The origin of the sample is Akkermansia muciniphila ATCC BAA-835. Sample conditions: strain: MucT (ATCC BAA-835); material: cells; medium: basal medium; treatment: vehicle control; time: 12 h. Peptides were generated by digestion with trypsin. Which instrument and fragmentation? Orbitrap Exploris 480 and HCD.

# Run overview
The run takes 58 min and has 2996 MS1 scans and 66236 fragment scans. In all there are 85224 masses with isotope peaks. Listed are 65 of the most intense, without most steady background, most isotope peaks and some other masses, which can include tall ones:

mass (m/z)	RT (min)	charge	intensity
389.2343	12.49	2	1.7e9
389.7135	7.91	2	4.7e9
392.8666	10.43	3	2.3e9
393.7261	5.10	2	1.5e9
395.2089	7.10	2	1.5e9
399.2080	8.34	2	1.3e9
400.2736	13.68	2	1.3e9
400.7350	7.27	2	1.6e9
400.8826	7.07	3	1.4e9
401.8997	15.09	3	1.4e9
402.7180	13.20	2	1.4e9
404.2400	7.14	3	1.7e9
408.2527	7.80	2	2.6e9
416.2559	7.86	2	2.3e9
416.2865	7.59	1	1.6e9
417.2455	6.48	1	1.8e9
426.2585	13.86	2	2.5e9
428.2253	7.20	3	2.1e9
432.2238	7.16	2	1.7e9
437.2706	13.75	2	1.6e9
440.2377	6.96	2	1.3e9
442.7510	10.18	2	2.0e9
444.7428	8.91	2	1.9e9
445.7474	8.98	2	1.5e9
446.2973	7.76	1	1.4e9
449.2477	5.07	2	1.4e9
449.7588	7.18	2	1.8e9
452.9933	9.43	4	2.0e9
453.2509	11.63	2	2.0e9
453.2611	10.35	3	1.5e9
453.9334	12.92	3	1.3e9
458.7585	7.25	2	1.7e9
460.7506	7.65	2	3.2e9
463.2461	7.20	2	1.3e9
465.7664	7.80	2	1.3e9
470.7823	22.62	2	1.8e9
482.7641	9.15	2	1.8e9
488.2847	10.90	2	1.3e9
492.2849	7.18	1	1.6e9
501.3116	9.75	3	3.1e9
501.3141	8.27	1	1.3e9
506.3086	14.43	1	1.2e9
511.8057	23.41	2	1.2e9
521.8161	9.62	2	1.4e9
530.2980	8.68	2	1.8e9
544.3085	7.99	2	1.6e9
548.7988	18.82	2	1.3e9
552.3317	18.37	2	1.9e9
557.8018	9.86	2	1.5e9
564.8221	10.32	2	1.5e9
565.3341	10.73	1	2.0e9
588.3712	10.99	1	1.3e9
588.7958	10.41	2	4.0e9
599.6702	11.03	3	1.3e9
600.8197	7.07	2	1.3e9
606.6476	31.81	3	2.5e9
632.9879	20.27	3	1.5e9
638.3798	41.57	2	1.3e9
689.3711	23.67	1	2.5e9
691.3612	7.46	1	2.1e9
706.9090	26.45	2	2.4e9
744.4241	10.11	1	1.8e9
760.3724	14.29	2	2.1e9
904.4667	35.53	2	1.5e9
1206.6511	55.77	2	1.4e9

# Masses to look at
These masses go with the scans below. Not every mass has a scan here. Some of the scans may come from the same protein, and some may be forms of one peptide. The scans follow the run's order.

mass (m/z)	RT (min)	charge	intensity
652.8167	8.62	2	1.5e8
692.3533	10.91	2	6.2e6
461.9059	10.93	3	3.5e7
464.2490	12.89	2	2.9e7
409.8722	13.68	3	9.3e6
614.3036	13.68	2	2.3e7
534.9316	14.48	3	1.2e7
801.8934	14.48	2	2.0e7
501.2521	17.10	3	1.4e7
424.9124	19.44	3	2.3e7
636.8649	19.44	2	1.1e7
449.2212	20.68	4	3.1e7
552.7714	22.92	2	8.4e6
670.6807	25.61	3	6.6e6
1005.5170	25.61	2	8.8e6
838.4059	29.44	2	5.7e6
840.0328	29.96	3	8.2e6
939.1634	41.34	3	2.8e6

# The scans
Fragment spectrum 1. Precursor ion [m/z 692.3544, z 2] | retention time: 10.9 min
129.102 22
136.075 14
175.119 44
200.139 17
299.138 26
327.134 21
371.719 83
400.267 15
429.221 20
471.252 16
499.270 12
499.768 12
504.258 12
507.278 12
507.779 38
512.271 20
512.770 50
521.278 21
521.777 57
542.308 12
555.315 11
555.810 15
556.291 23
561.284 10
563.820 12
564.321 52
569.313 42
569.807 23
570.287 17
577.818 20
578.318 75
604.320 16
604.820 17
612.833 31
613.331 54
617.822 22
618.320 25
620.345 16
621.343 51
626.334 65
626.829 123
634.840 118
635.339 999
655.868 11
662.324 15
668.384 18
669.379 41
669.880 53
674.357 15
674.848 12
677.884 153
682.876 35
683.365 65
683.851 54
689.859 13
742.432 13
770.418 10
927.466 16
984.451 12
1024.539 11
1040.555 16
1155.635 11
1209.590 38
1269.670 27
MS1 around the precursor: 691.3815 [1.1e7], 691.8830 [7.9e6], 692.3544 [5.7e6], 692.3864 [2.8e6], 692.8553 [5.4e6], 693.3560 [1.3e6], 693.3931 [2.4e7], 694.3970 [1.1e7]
Putative peptide: YYLSDGERPKR - strong, 90%
Interpreted peaks:
| m/z | ion |
|---|---|
| 136.075 | Imm-Y |
| 175.119 | y1 |
| 299.138 | a2 |
| 327.134 | b2 |
| 371.719 | y6²⁺ |
| 400.267 | y3 |
| 668.384 | y5-NH3 |
| 742.432 | y6 |
| 927.466 | y8-NH3 |
| 984.451 | b8 |
| 1040.555 | y9-NH3 |
| 1209.590 | b10 |

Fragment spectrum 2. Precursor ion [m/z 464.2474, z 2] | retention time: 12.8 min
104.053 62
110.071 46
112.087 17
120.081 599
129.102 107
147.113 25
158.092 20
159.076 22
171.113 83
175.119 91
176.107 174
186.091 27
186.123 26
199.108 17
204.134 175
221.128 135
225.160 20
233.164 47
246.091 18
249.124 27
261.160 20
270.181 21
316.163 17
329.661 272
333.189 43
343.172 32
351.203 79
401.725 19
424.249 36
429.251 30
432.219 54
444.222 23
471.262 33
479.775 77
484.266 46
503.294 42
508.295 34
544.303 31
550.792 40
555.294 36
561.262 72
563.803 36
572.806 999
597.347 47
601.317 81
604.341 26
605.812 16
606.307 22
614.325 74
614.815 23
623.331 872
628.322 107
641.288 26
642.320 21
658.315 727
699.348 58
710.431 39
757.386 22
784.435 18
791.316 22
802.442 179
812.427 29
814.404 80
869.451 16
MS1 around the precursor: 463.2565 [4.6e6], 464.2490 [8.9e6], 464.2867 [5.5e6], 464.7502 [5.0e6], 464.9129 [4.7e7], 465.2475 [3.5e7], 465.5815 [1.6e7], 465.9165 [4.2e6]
Putative peptide: LGVPEQER - very strong, 99%
Interpreted peaks:
| m/z | ion |
|---|---|
| 112.087 | Imm-R-NH3 |
| 158.092 | y1-NH3 |
| 171.113 | b2 |
| 175.119 | y1 |
| 270.181 | b3 |
| 329.661 | y5²⁺ |
| 432.219 | y3 |
| 561.262 | y4 |
| 641.288 | y5-NH3 |
| 658.315 | y5 |
| 757.386 | y6 |
| 814.404 | y7 |
Another precursor seems to contribute: FTGERPTTGLGTR/3 at m/z 464.91, with b2 249.124, y3 333.189, y5 503.294, y6 604.341, y8 802.442

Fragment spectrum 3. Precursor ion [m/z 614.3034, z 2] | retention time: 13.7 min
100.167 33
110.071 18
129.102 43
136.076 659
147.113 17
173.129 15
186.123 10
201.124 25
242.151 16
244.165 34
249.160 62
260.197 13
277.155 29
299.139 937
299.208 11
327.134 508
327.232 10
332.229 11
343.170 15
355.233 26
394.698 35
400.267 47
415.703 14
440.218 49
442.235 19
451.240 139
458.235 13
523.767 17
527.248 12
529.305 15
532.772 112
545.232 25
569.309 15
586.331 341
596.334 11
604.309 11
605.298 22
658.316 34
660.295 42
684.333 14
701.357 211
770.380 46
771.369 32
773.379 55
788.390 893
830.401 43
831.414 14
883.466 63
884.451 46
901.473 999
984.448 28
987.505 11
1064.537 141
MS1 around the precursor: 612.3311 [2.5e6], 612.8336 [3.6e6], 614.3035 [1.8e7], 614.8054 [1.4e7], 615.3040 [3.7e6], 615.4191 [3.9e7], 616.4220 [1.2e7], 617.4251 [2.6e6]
Compared with scan 1, this peptide measures about 156.10 Da lighter. The peaks in common include that scan's b2 and b8. Shifted by that mass: that scan's y3 to 244.165 (y2 here), y6 to 586.331 (y5 here).
Putative peptide: YYLSDGERPK - very strong, 99%
Interpreted peaks:
| m/z | ion |
|---|---|
| 129.102 | y1-H2O |
| 136.076 | Imm-Y |
| 147.113 | y1 |
| 173.129 | internal-LS-CO |
| 201.124 | internal-LS |
| 244.165 | y2 |
| 249.160 | internal-YL-CO |
| 277.155 | internal-YL |
| 299.139 | a2 |
| 327.134 | b2 |
| 343.170 | internal-GER |
| 394.698 | y7²⁺ |
| 400.267 | y3 |
| 440.218 | b3 |
| 442.235 | y8-H2O²⁺ |
| 451.240 | y8²⁺ |
| 523.767 | y9-H2O²⁺ |
| 527.248 | b4 |
| 529.305 | y4 |
| 532.772 | y9²⁺ |
| 569.309 | y5-NH3 |
| 586.331 | y5 |
| 605.298 | p-H2O²⁺ |
| 684.333 | y6-NH3 |
| 701.357 | y6 |
| 770.380 | y7-H2O |
| 771.369 | y7-NH3 |
| 788.390 | y7 |
| 883.466 | y8-H2O |
| 884.451 | y8-NH3 |
| 901.473 | y8 |
| 984.448 | b8 |
| 1064.537 | y9 |

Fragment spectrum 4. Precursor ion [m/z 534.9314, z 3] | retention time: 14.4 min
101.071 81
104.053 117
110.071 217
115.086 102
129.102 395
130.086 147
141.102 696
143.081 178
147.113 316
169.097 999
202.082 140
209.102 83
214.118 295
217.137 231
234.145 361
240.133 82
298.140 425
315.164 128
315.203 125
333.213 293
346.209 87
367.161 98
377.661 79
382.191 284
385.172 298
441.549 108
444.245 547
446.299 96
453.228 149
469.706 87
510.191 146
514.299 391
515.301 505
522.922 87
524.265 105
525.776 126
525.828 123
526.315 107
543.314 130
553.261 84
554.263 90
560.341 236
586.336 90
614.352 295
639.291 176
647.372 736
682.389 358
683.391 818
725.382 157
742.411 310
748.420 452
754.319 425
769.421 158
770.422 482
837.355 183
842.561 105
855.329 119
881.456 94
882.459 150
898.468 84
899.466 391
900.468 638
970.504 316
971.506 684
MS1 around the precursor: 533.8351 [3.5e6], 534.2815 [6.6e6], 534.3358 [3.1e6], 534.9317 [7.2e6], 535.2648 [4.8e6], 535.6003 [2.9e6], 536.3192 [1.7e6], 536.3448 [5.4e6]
Putative peptide: MIHAADDTTSNIVSK - very strong, 99%
Interpreted peaks:
| m/z | ion |
|---|---|
| 104.053 | Imm-M |
| 110.071 | Imm-H |
| 129.102 | y1-H2O |
| 130.086 | y1-NH3 |
| 147.113 | y1 |
| 217.137 | a2 |
| 234.145 | y2 |
| 315.164 | internal-SNI |
| 315.203 | y3-H2O |
| 333.213 | y3 |
| 377.661 | b7²⁺ |
| 382.191 | b3 |
| 446.299 | y4 |
| 453.228 | b4 |
| 469.706 | b9-H2O²⁺ |
| 524.265 | b5 |
| 543.314 | y5-NH3 |
| 560.341 | y5 |
| 639.291 | b6 |
| 647.372 | y6 |
| 748.420 | y7 |
| 754.319 | b7 |
| 837.355 | b8-H2O |
Another precursor seems to contribute: AAALQAVPAEK/2 at m/z 534.81, with b2 143.081, b3 214.118, y4 444.245, y6 614.352, y7 742.411

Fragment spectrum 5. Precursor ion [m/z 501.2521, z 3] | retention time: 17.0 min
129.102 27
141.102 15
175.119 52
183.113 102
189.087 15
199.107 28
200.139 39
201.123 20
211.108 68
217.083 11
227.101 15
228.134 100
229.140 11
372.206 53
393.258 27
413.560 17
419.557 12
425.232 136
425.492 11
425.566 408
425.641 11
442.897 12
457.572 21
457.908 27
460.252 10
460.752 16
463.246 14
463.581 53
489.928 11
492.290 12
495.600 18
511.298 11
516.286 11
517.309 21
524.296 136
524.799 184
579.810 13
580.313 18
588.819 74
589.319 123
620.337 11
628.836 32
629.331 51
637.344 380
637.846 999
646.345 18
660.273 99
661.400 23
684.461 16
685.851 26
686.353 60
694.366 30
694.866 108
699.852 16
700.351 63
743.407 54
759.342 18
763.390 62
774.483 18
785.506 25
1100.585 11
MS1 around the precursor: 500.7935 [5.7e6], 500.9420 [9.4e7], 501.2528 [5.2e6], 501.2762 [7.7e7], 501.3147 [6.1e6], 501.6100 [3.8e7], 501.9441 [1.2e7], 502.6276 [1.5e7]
Putative peptide: RSWDDVPEDVKR - strong, 90%
Interpreted peaks:
| m/z | ion |
|---|---|
| 175.119 | y1 |
| 372.206 | y6²⁺ |
| 517.309 | y4 |
| 629.331 | y5-NH3 |
| 646.345 | y5 |
| 660.273 | b5 |
| 743.407 | y6 |
| 759.342 | b6 |

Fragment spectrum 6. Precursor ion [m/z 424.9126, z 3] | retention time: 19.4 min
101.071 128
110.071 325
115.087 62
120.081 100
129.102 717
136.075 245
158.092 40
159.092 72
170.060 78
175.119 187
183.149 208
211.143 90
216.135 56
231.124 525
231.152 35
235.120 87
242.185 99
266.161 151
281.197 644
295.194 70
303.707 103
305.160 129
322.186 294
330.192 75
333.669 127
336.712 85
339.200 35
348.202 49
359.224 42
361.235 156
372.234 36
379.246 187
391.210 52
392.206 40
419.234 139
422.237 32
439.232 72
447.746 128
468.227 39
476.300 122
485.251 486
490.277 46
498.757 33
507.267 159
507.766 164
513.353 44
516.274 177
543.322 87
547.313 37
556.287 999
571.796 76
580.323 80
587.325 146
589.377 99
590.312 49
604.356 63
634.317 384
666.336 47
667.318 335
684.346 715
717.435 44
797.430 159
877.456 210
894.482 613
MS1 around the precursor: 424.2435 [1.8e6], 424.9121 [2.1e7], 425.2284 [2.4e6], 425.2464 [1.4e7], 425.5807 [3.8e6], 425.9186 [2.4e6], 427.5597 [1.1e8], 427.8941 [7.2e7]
Putative peptide: LKHPLQAYFR - very strong, 99%
Interpreted peaks:
| m/z | ion |
|---|---|
| 101.071 | Imm-Q |
| 110.071 | Imm-H |
| 120.081 | Imm-F |
| 136.075 | Imm-Y |
| 158.092 | y1-NH3 |
| 175.119 | y1 |
| 183.149 | internal-PL-CO |
| 211.143 | internal-PL |
| 235.120 | internal-HP |
| 242.185 | b2 |
| 266.161 | internal-KH |
| 295.194 | b5²⁺ |
| 305.160 | y2-NH3 |
| 322.186 | y2 |
| 339.200 | internal-PLQ |
| 348.202 | internal-HPL |
| 359.224 | b6²⁺ |
| 361.235 | b3-H2O |
| 379.246 | b3 |
| 419.234 | p-NH3³⁺ |
| 439.232 | y7-NH3²⁺ |
| 447.746 | y7²⁺ |
| 468.227 | y3-NH3 |
| 476.300 | b4 |
| 485.251 | y3 |
| 507.766 | y8-NH3²⁺ |
| 516.274 | y8²⁺ |
| 556.287 | y4 |
| 580.323 | y9²⁺ |
| 589.377 | b5 |
| 667.318 | y5-NH3 |
| 684.346 | y5 |
| 717.435 | b6 |
| 797.430 | y6 |
| 877.456 | y7-NH3 |
| 894.482 | y7 |

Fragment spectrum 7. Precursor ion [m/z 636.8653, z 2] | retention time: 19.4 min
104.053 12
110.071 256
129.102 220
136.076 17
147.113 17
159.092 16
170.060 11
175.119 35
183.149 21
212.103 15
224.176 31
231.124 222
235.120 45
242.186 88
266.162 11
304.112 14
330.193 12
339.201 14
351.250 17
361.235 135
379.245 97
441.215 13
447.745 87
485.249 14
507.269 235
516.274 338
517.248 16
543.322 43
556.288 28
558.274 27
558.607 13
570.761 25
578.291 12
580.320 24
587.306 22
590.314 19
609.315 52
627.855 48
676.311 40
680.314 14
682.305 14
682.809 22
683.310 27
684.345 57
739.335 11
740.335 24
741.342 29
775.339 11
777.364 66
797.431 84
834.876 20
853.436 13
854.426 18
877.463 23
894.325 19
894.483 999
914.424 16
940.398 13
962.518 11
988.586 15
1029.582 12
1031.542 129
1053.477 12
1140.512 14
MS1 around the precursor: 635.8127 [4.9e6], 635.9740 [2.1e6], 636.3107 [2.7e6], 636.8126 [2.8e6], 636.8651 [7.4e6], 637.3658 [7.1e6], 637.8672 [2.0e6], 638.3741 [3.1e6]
The same neutral mass as scan 6, at another charge and at about the same time. Recurring here: scan 6's y3, y4, y5, y6, y7, y7²⁺, y8²⁺ and y9²⁺.
Putative peptide: LKHPLQAYFR - very strong, 99%
Interpreted peaks:
| m/z | ion |
|---|---|
| 110.071 | Imm-H |
| 136.076 | Imm-Y |
| 175.119 | y1 |
| 224.176 | b2-H2O |
| 235.120 | internal-HP |
| 242.186 | b2 |
| 266.162 | internal-KH |
| 339.201 | internal-PLQ |
| 351.250 | a3 |
| 361.235 | b3-H2O |
| 379.245 | b3 |
| 447.745 | y7²⁺ |
| 485.249 | y3 |
| 516.274 | y8²⁺ |
| 556.288 | y4 |
| 580.320 | y9²⁺ |
| 627.855 | p-H2O²⁺ |
| 684.345 | y5 |
| 797.431 | y6 |
| 877.463 | y7-NH3 |
| 894.483 | y7 |
| 1031.542 | y8 |
Another precursor seems to contribute: MKNQEIHLPTPNPEHPYGGGNGR/4 at m/z 636.56, with y6 517.248, y7 680.314, y8 777.364, y9 914.424, y11 1140.512

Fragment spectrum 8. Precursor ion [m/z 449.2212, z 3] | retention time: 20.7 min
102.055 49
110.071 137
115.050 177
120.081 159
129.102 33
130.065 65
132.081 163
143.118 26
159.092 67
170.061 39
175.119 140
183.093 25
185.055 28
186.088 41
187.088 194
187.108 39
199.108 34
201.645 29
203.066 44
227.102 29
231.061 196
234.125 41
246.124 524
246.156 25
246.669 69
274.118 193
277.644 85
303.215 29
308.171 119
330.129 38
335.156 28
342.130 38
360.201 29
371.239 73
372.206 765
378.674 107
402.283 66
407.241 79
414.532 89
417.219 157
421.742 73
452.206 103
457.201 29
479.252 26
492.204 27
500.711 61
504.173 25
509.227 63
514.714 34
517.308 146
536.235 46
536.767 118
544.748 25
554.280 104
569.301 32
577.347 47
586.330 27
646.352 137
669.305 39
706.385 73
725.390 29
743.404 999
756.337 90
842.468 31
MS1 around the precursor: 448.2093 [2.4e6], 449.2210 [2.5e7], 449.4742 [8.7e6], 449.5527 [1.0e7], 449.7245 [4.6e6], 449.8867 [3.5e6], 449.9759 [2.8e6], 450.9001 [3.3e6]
Relative to scan 5, the neutral mass is about 156.09 Da lighter. The peaks in common include that scan's y1, y4, y5, y6 and y6²⁺. Moved by the same mass: scan 5's b5 to 504.173 (b4 here).
Putative peptide: SWDDVPEDVKR - strong, 90%
Interpreted peaks:
| m/z | ion |
|---|---|
| 102.055 | Imm-E |
| 159.092 | Imm-W |
| 175.119 | y1 |
| 199.108 | internal-PE-CO |
| 201.645 | y3²⁺ |
| 203.066 | internal-DD-CO |
| 227.102 | internal-PE |
| 231.061 | internal-DD |
| 246.124 | a2 |
| 274.118 | b2 |
| 303.215 | y2 |
| 330.129 | internal-DDV |
| 342.130 | internal-PED |
| 372.206 | y6²⁺ |
| 402.283 | y3 |
| 421.742 | y7²⁺ |
| 479.252 | y8²⁺ |
| 504.173 | b4 |
| 517.308 | y4 |
| 536.767 | y9²⁺ |
| 646.352 | y5 |
| 725.390 | y6-H2O |
| 743.404 | y6 |
| 842.468 | y7 |
Another precursor seems to contribute: GLHVLGEANFSDHGANR/4 at m/z 449.22, with b3 308.171, y3 360.201, b4 407.241, y4 417.219, y5 554.280, b6 577.347, y6 669.305, b7 706.385, y7 756.337

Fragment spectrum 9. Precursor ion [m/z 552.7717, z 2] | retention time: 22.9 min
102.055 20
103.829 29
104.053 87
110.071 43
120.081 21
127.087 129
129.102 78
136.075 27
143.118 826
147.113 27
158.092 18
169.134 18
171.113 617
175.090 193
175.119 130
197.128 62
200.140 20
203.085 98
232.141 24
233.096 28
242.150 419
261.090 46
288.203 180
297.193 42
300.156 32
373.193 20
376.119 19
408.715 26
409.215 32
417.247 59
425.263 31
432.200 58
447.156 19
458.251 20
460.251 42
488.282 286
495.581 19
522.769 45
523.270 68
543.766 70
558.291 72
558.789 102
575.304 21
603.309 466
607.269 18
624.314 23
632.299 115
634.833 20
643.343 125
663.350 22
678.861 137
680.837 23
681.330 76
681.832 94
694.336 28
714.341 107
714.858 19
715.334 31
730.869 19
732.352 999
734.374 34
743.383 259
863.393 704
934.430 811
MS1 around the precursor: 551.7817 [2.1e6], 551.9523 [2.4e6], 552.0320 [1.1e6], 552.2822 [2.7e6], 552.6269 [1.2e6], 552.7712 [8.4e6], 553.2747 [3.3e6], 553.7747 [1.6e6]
Putative peptide: GLAMEDAEIR - very strong, 99%
Interpreted peaks:
| m/z | ion |
|---|---|
| 102.055 | Imm-E |
| 104.053 | Imm-M |
| 143.118 | a2 |
| 158.092 | y1-NH3 |
| 171.113 | b2 |
| 175.090 | internal-AM-CO |
| 175.119 | y1 |
| 203.085 | internal-AM |
| 233.096 | internal-ME-CO |
| 242.150 | b3 |
| 261.090 | internal-ME |
| 288.203 | y2 |
| 373.193 | b4 |
| 376.119 | internal-MED |
| 417.247 | y3 |
| 432.200 | y7²⁺ |
| 447.156 | internal-AMED |
| 488.282 | y4 |
| 543.766 | p-H2O²⁺ |
| 603.309 | y5 |
| 714.341 | y6-H2O |
| 732.352 | y6 |
| 863.393 | y7 |
| 934.430 | y8 |

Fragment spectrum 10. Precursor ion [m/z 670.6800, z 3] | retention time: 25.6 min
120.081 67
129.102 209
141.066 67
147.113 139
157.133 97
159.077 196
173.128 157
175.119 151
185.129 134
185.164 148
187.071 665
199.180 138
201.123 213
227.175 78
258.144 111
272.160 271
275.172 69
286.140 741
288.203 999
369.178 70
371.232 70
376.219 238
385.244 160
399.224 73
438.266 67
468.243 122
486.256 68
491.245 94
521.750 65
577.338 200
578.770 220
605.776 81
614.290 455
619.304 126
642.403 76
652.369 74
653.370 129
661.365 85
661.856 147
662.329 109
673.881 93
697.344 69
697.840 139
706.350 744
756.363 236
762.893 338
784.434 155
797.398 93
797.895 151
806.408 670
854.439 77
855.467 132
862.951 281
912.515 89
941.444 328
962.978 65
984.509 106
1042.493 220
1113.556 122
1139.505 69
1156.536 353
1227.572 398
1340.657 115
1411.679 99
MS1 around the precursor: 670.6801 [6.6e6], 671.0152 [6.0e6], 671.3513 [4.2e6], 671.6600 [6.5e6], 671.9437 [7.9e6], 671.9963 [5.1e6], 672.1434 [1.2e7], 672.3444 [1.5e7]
Putative peptide: GEVISIALANTGQHQDTGAK - very strong, 99%
Interpreted peaks:
| m/z | ion |
|---|---|
| 129.102 | y1-H2O |
| 147.113 | y1 |
| 157.133 | internal-IA-CO |
| 159.077 | a2 |
| 185.129 | internal-IA |
| 187.071 | b2 |
| 201.123 | y2-NH3 |
| 258.144 | a3 |
| 272.160 | internal-SIA |
| 275.172 | y3 |
| 286.140 | b3 |
| 371.232 | a4 |
| 376.219 | y4 |
| 385.244 | internal-ISIA |
| 399.224 | b4 |
| 468.243 | b5-H2O |
| 486.256 | b5 |
| 491.245 | y5 |
| 521.750 | y10²⁺ |
| 578.770 | y11²⁺ |
| 605.776 | y12-NH3²⁺ |
| 614.290 | y12²⁺ |
| 619.304 | y6 |
| 652.369 | b7-H2O |
| 697.344 | y14-H2O²⁺ |
| 697.840 | y14-NH3²⁺ |
| 706.350 | y14²⁺ |
| 756.363 | y7 |
| 762.893 | y15²⁺ |
| 797.398 | y16-H2O²⁺ |
| 797.895 | y16-NH3²⁺ |
| 806.408 | y16²⁺ |
| 854.439 | y17-NH3²⁺ |
| 862.951 | y17²⁺ |
| 941.444 | y9 |
| 1042.493 | y10 |
| 1139.505 | y11-NH3 |
| 1156.536 | y11 |
| 1227.572 | y12 |
| 1340.657 | y13 |

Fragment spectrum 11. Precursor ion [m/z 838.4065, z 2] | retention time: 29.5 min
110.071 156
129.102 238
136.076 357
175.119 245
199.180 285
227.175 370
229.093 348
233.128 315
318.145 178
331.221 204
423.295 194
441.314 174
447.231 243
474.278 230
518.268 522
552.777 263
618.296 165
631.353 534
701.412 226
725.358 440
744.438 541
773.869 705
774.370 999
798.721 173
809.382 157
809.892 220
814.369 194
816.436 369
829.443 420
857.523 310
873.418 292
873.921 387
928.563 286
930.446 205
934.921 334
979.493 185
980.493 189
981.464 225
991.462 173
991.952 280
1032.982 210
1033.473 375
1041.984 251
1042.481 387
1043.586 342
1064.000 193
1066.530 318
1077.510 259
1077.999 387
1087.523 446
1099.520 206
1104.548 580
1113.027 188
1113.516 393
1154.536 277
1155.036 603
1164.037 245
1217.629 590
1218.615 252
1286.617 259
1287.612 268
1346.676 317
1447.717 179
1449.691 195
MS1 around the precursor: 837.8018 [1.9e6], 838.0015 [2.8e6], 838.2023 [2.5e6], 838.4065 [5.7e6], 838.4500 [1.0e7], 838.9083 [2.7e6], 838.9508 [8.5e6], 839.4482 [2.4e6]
Putative peptide: NNTEC[+71.0371]DALLLAANSR - strong, 90%
Interpreted peaks:
| m/z | ion |
|---|---|
| 175.119 | y1 |
| 229.093 | b2 |
| 447.231 | y4 |
| 518.268 | y5 |
| 631.353 | y6 |
| 744.438 | y7 |
| 857.523 | y8 |
| 928.563 | y9 |
| 1043.586 | y10 |
| 1217.629 | y11 |
| 1346.676 | y12 |
| 1447.717 | y13 |

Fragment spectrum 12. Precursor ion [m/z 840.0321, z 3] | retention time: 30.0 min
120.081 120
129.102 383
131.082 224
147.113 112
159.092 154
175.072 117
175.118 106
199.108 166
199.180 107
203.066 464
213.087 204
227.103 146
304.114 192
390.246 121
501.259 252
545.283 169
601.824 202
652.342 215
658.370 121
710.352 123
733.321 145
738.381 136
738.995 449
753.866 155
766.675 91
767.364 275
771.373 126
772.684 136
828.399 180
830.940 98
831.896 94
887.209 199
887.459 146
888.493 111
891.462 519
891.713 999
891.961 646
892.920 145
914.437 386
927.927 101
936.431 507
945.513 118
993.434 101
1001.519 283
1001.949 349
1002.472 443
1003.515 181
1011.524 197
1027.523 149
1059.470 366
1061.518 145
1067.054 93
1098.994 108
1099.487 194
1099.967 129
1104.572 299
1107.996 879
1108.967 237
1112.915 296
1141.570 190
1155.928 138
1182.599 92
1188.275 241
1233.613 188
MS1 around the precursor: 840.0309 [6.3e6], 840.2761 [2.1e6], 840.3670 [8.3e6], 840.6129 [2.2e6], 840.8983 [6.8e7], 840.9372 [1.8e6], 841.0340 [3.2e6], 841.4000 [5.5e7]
Putative peptide: SDTPDMSENGNTQNLFDFDRSK - very strong, 99%
Interpreted peaks:
| m/z | ion |
|---|---|
| 120.081 | Imm-F |
| 129.102 | y1-H2O |
| 147.113 | y1 |
| 175.072 | a2 |
| 203.066 | b2 |
| 304.114 | b3 |
| 390.246 | y3 |
| 652.342 | y5 |
| 738.995 | y19³⁺ |
| 767.364 | y6 |
| 771.373 | y13²⁺ |
| 772.684 | y20³⁺ |
| 828.399 | y14²⁺ |
| 892.920 | y15²⁺ |
| 914.437 | y7 |
| 927.927 | y16-NH3²⁺ |
| 936.431 | y16²⁺ |
| 993.434 | y17-NH3²⁺ |
| 1001.949 | y17²⁺ |
| 1027.523 | y8 |
| 1059.470 | y18²⁺ |
| 1098.994 | y19-H2O²⁺ |
| 1099.487 | y19-NH3²⁺ |
| 1107.996 | y19²⁺ |
| 1141.570 | y9 |

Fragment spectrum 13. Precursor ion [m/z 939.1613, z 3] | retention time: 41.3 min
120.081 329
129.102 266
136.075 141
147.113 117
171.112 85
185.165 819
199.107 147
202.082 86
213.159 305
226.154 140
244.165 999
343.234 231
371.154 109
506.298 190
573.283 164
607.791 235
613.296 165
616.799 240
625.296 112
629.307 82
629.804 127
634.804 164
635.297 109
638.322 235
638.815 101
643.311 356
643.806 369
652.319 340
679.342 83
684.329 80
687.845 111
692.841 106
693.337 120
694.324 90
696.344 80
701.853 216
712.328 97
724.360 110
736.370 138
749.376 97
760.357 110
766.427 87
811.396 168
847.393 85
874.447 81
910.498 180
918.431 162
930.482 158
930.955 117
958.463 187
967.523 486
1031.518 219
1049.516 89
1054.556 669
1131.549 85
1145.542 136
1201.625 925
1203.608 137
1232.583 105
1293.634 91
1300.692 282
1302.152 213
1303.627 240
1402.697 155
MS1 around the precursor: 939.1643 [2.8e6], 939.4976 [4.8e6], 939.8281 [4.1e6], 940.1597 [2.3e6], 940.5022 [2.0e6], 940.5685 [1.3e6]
Putative peptide: VIPTGDNKFSALNSAVFSGGSFIYVPK - strong, 90%
Interpreted peaks:
| m/z | ion |
|---|---|
| 120.081 | Imm-F |
| 129.102 | y1-H2O |
| 136.075 | Imm-Y |
| 147.113 | y1 |
| 171.112 | internal-AV |
| 185.165 | a2 |
| 199.107 | internal-PT |
| 202.082 | internal-NS |
| 213.159 | b2 |
| 226.154 | y2-H2O |
| 244.165 | y2 |
| 343.234 | y3 |
| 371.154 | internal-PTGD |
| 506.298 | y4 |
| 613.296 | internal-PTGDNK |
| 679.342 | b7-H2O |
| 910.498 | y8 |
| 967.523 | y9 |
| 1054.556 | y10 |
| 1201.625 | y11 |
| 1293.634 | y25-NH3²⁺ |
| 1300.692 | y12 |
| 1302.152 | y25²⁺ |

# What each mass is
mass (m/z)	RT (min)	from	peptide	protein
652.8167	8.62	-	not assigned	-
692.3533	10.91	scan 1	YYLSDGERPKR	FeS assembly protein SufB (B2UNV6)
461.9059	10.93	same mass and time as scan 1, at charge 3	YYLSDGERPKR	FeS assembly protein SufB (B2UNV6)
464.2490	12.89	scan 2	LGVPEQER	FeS assembly protein SufB (B2UNV6)
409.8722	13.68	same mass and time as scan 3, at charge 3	YYLSDGERPK	FeS assembly protein SufB (B2UNV6)
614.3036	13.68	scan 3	YYLSDGERPK	FeS assembly protein SufB (B2UNV6)
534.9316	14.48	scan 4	MIHAADDTTSNIVSK	FeS assembly protein SufB (B2UNV6)
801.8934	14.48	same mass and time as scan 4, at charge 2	MIHAADDTTSNIVSK	FeS assembly protein SufB (B2UNV6)
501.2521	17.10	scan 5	RSWDDVPEDVKR	FeS assembly protein SufB (B2UNV6)
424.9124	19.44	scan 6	LKHPLQAYFR	FeS assembly protein SufB (B2UNV6)
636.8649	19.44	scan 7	LKHPLQAYFR	FeS assembly protein SufB (B2UNV6)
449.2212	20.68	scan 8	SWDDVPEDVKR	FeS assembly protein SufB (B2UNV6)
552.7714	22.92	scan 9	GLAMEDAEIR	FeS assembly protein SufB (B2UNV6)
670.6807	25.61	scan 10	GEVISIALANTGQHQDTGAK	FeS assembly protein SufB (B2UNV6)
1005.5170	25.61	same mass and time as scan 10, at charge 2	GEVISIALANTGQHQDTGAK	FeS assembly protein SufB (B2UNV6)
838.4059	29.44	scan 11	NNTEC[+71.0371]DALLLAANSR	FeS assembly protein SufB (B2UNV6)
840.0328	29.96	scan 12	SDTPDMSENGNTQNLFDFDRSK	FeS assembly protein SufB (B2UNV6)
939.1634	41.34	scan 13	VIPTGDNKFSALNSAVFSGGSFIYVPK	FeS assembly protein SufB (B2UNV6)

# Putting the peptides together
- Scans 1, 2, 3, 4, 5, 6, 7, 8, 9, 10, 11, 12 and 13: 12 peptides of FeS assembly protein SufB (Amuc_0488, B2UNV6). These scans cover residues 2-23, 93-114, 119-126, 177-203, 207-216, 289-298, 324-358 and 384-398 of its 478 residues.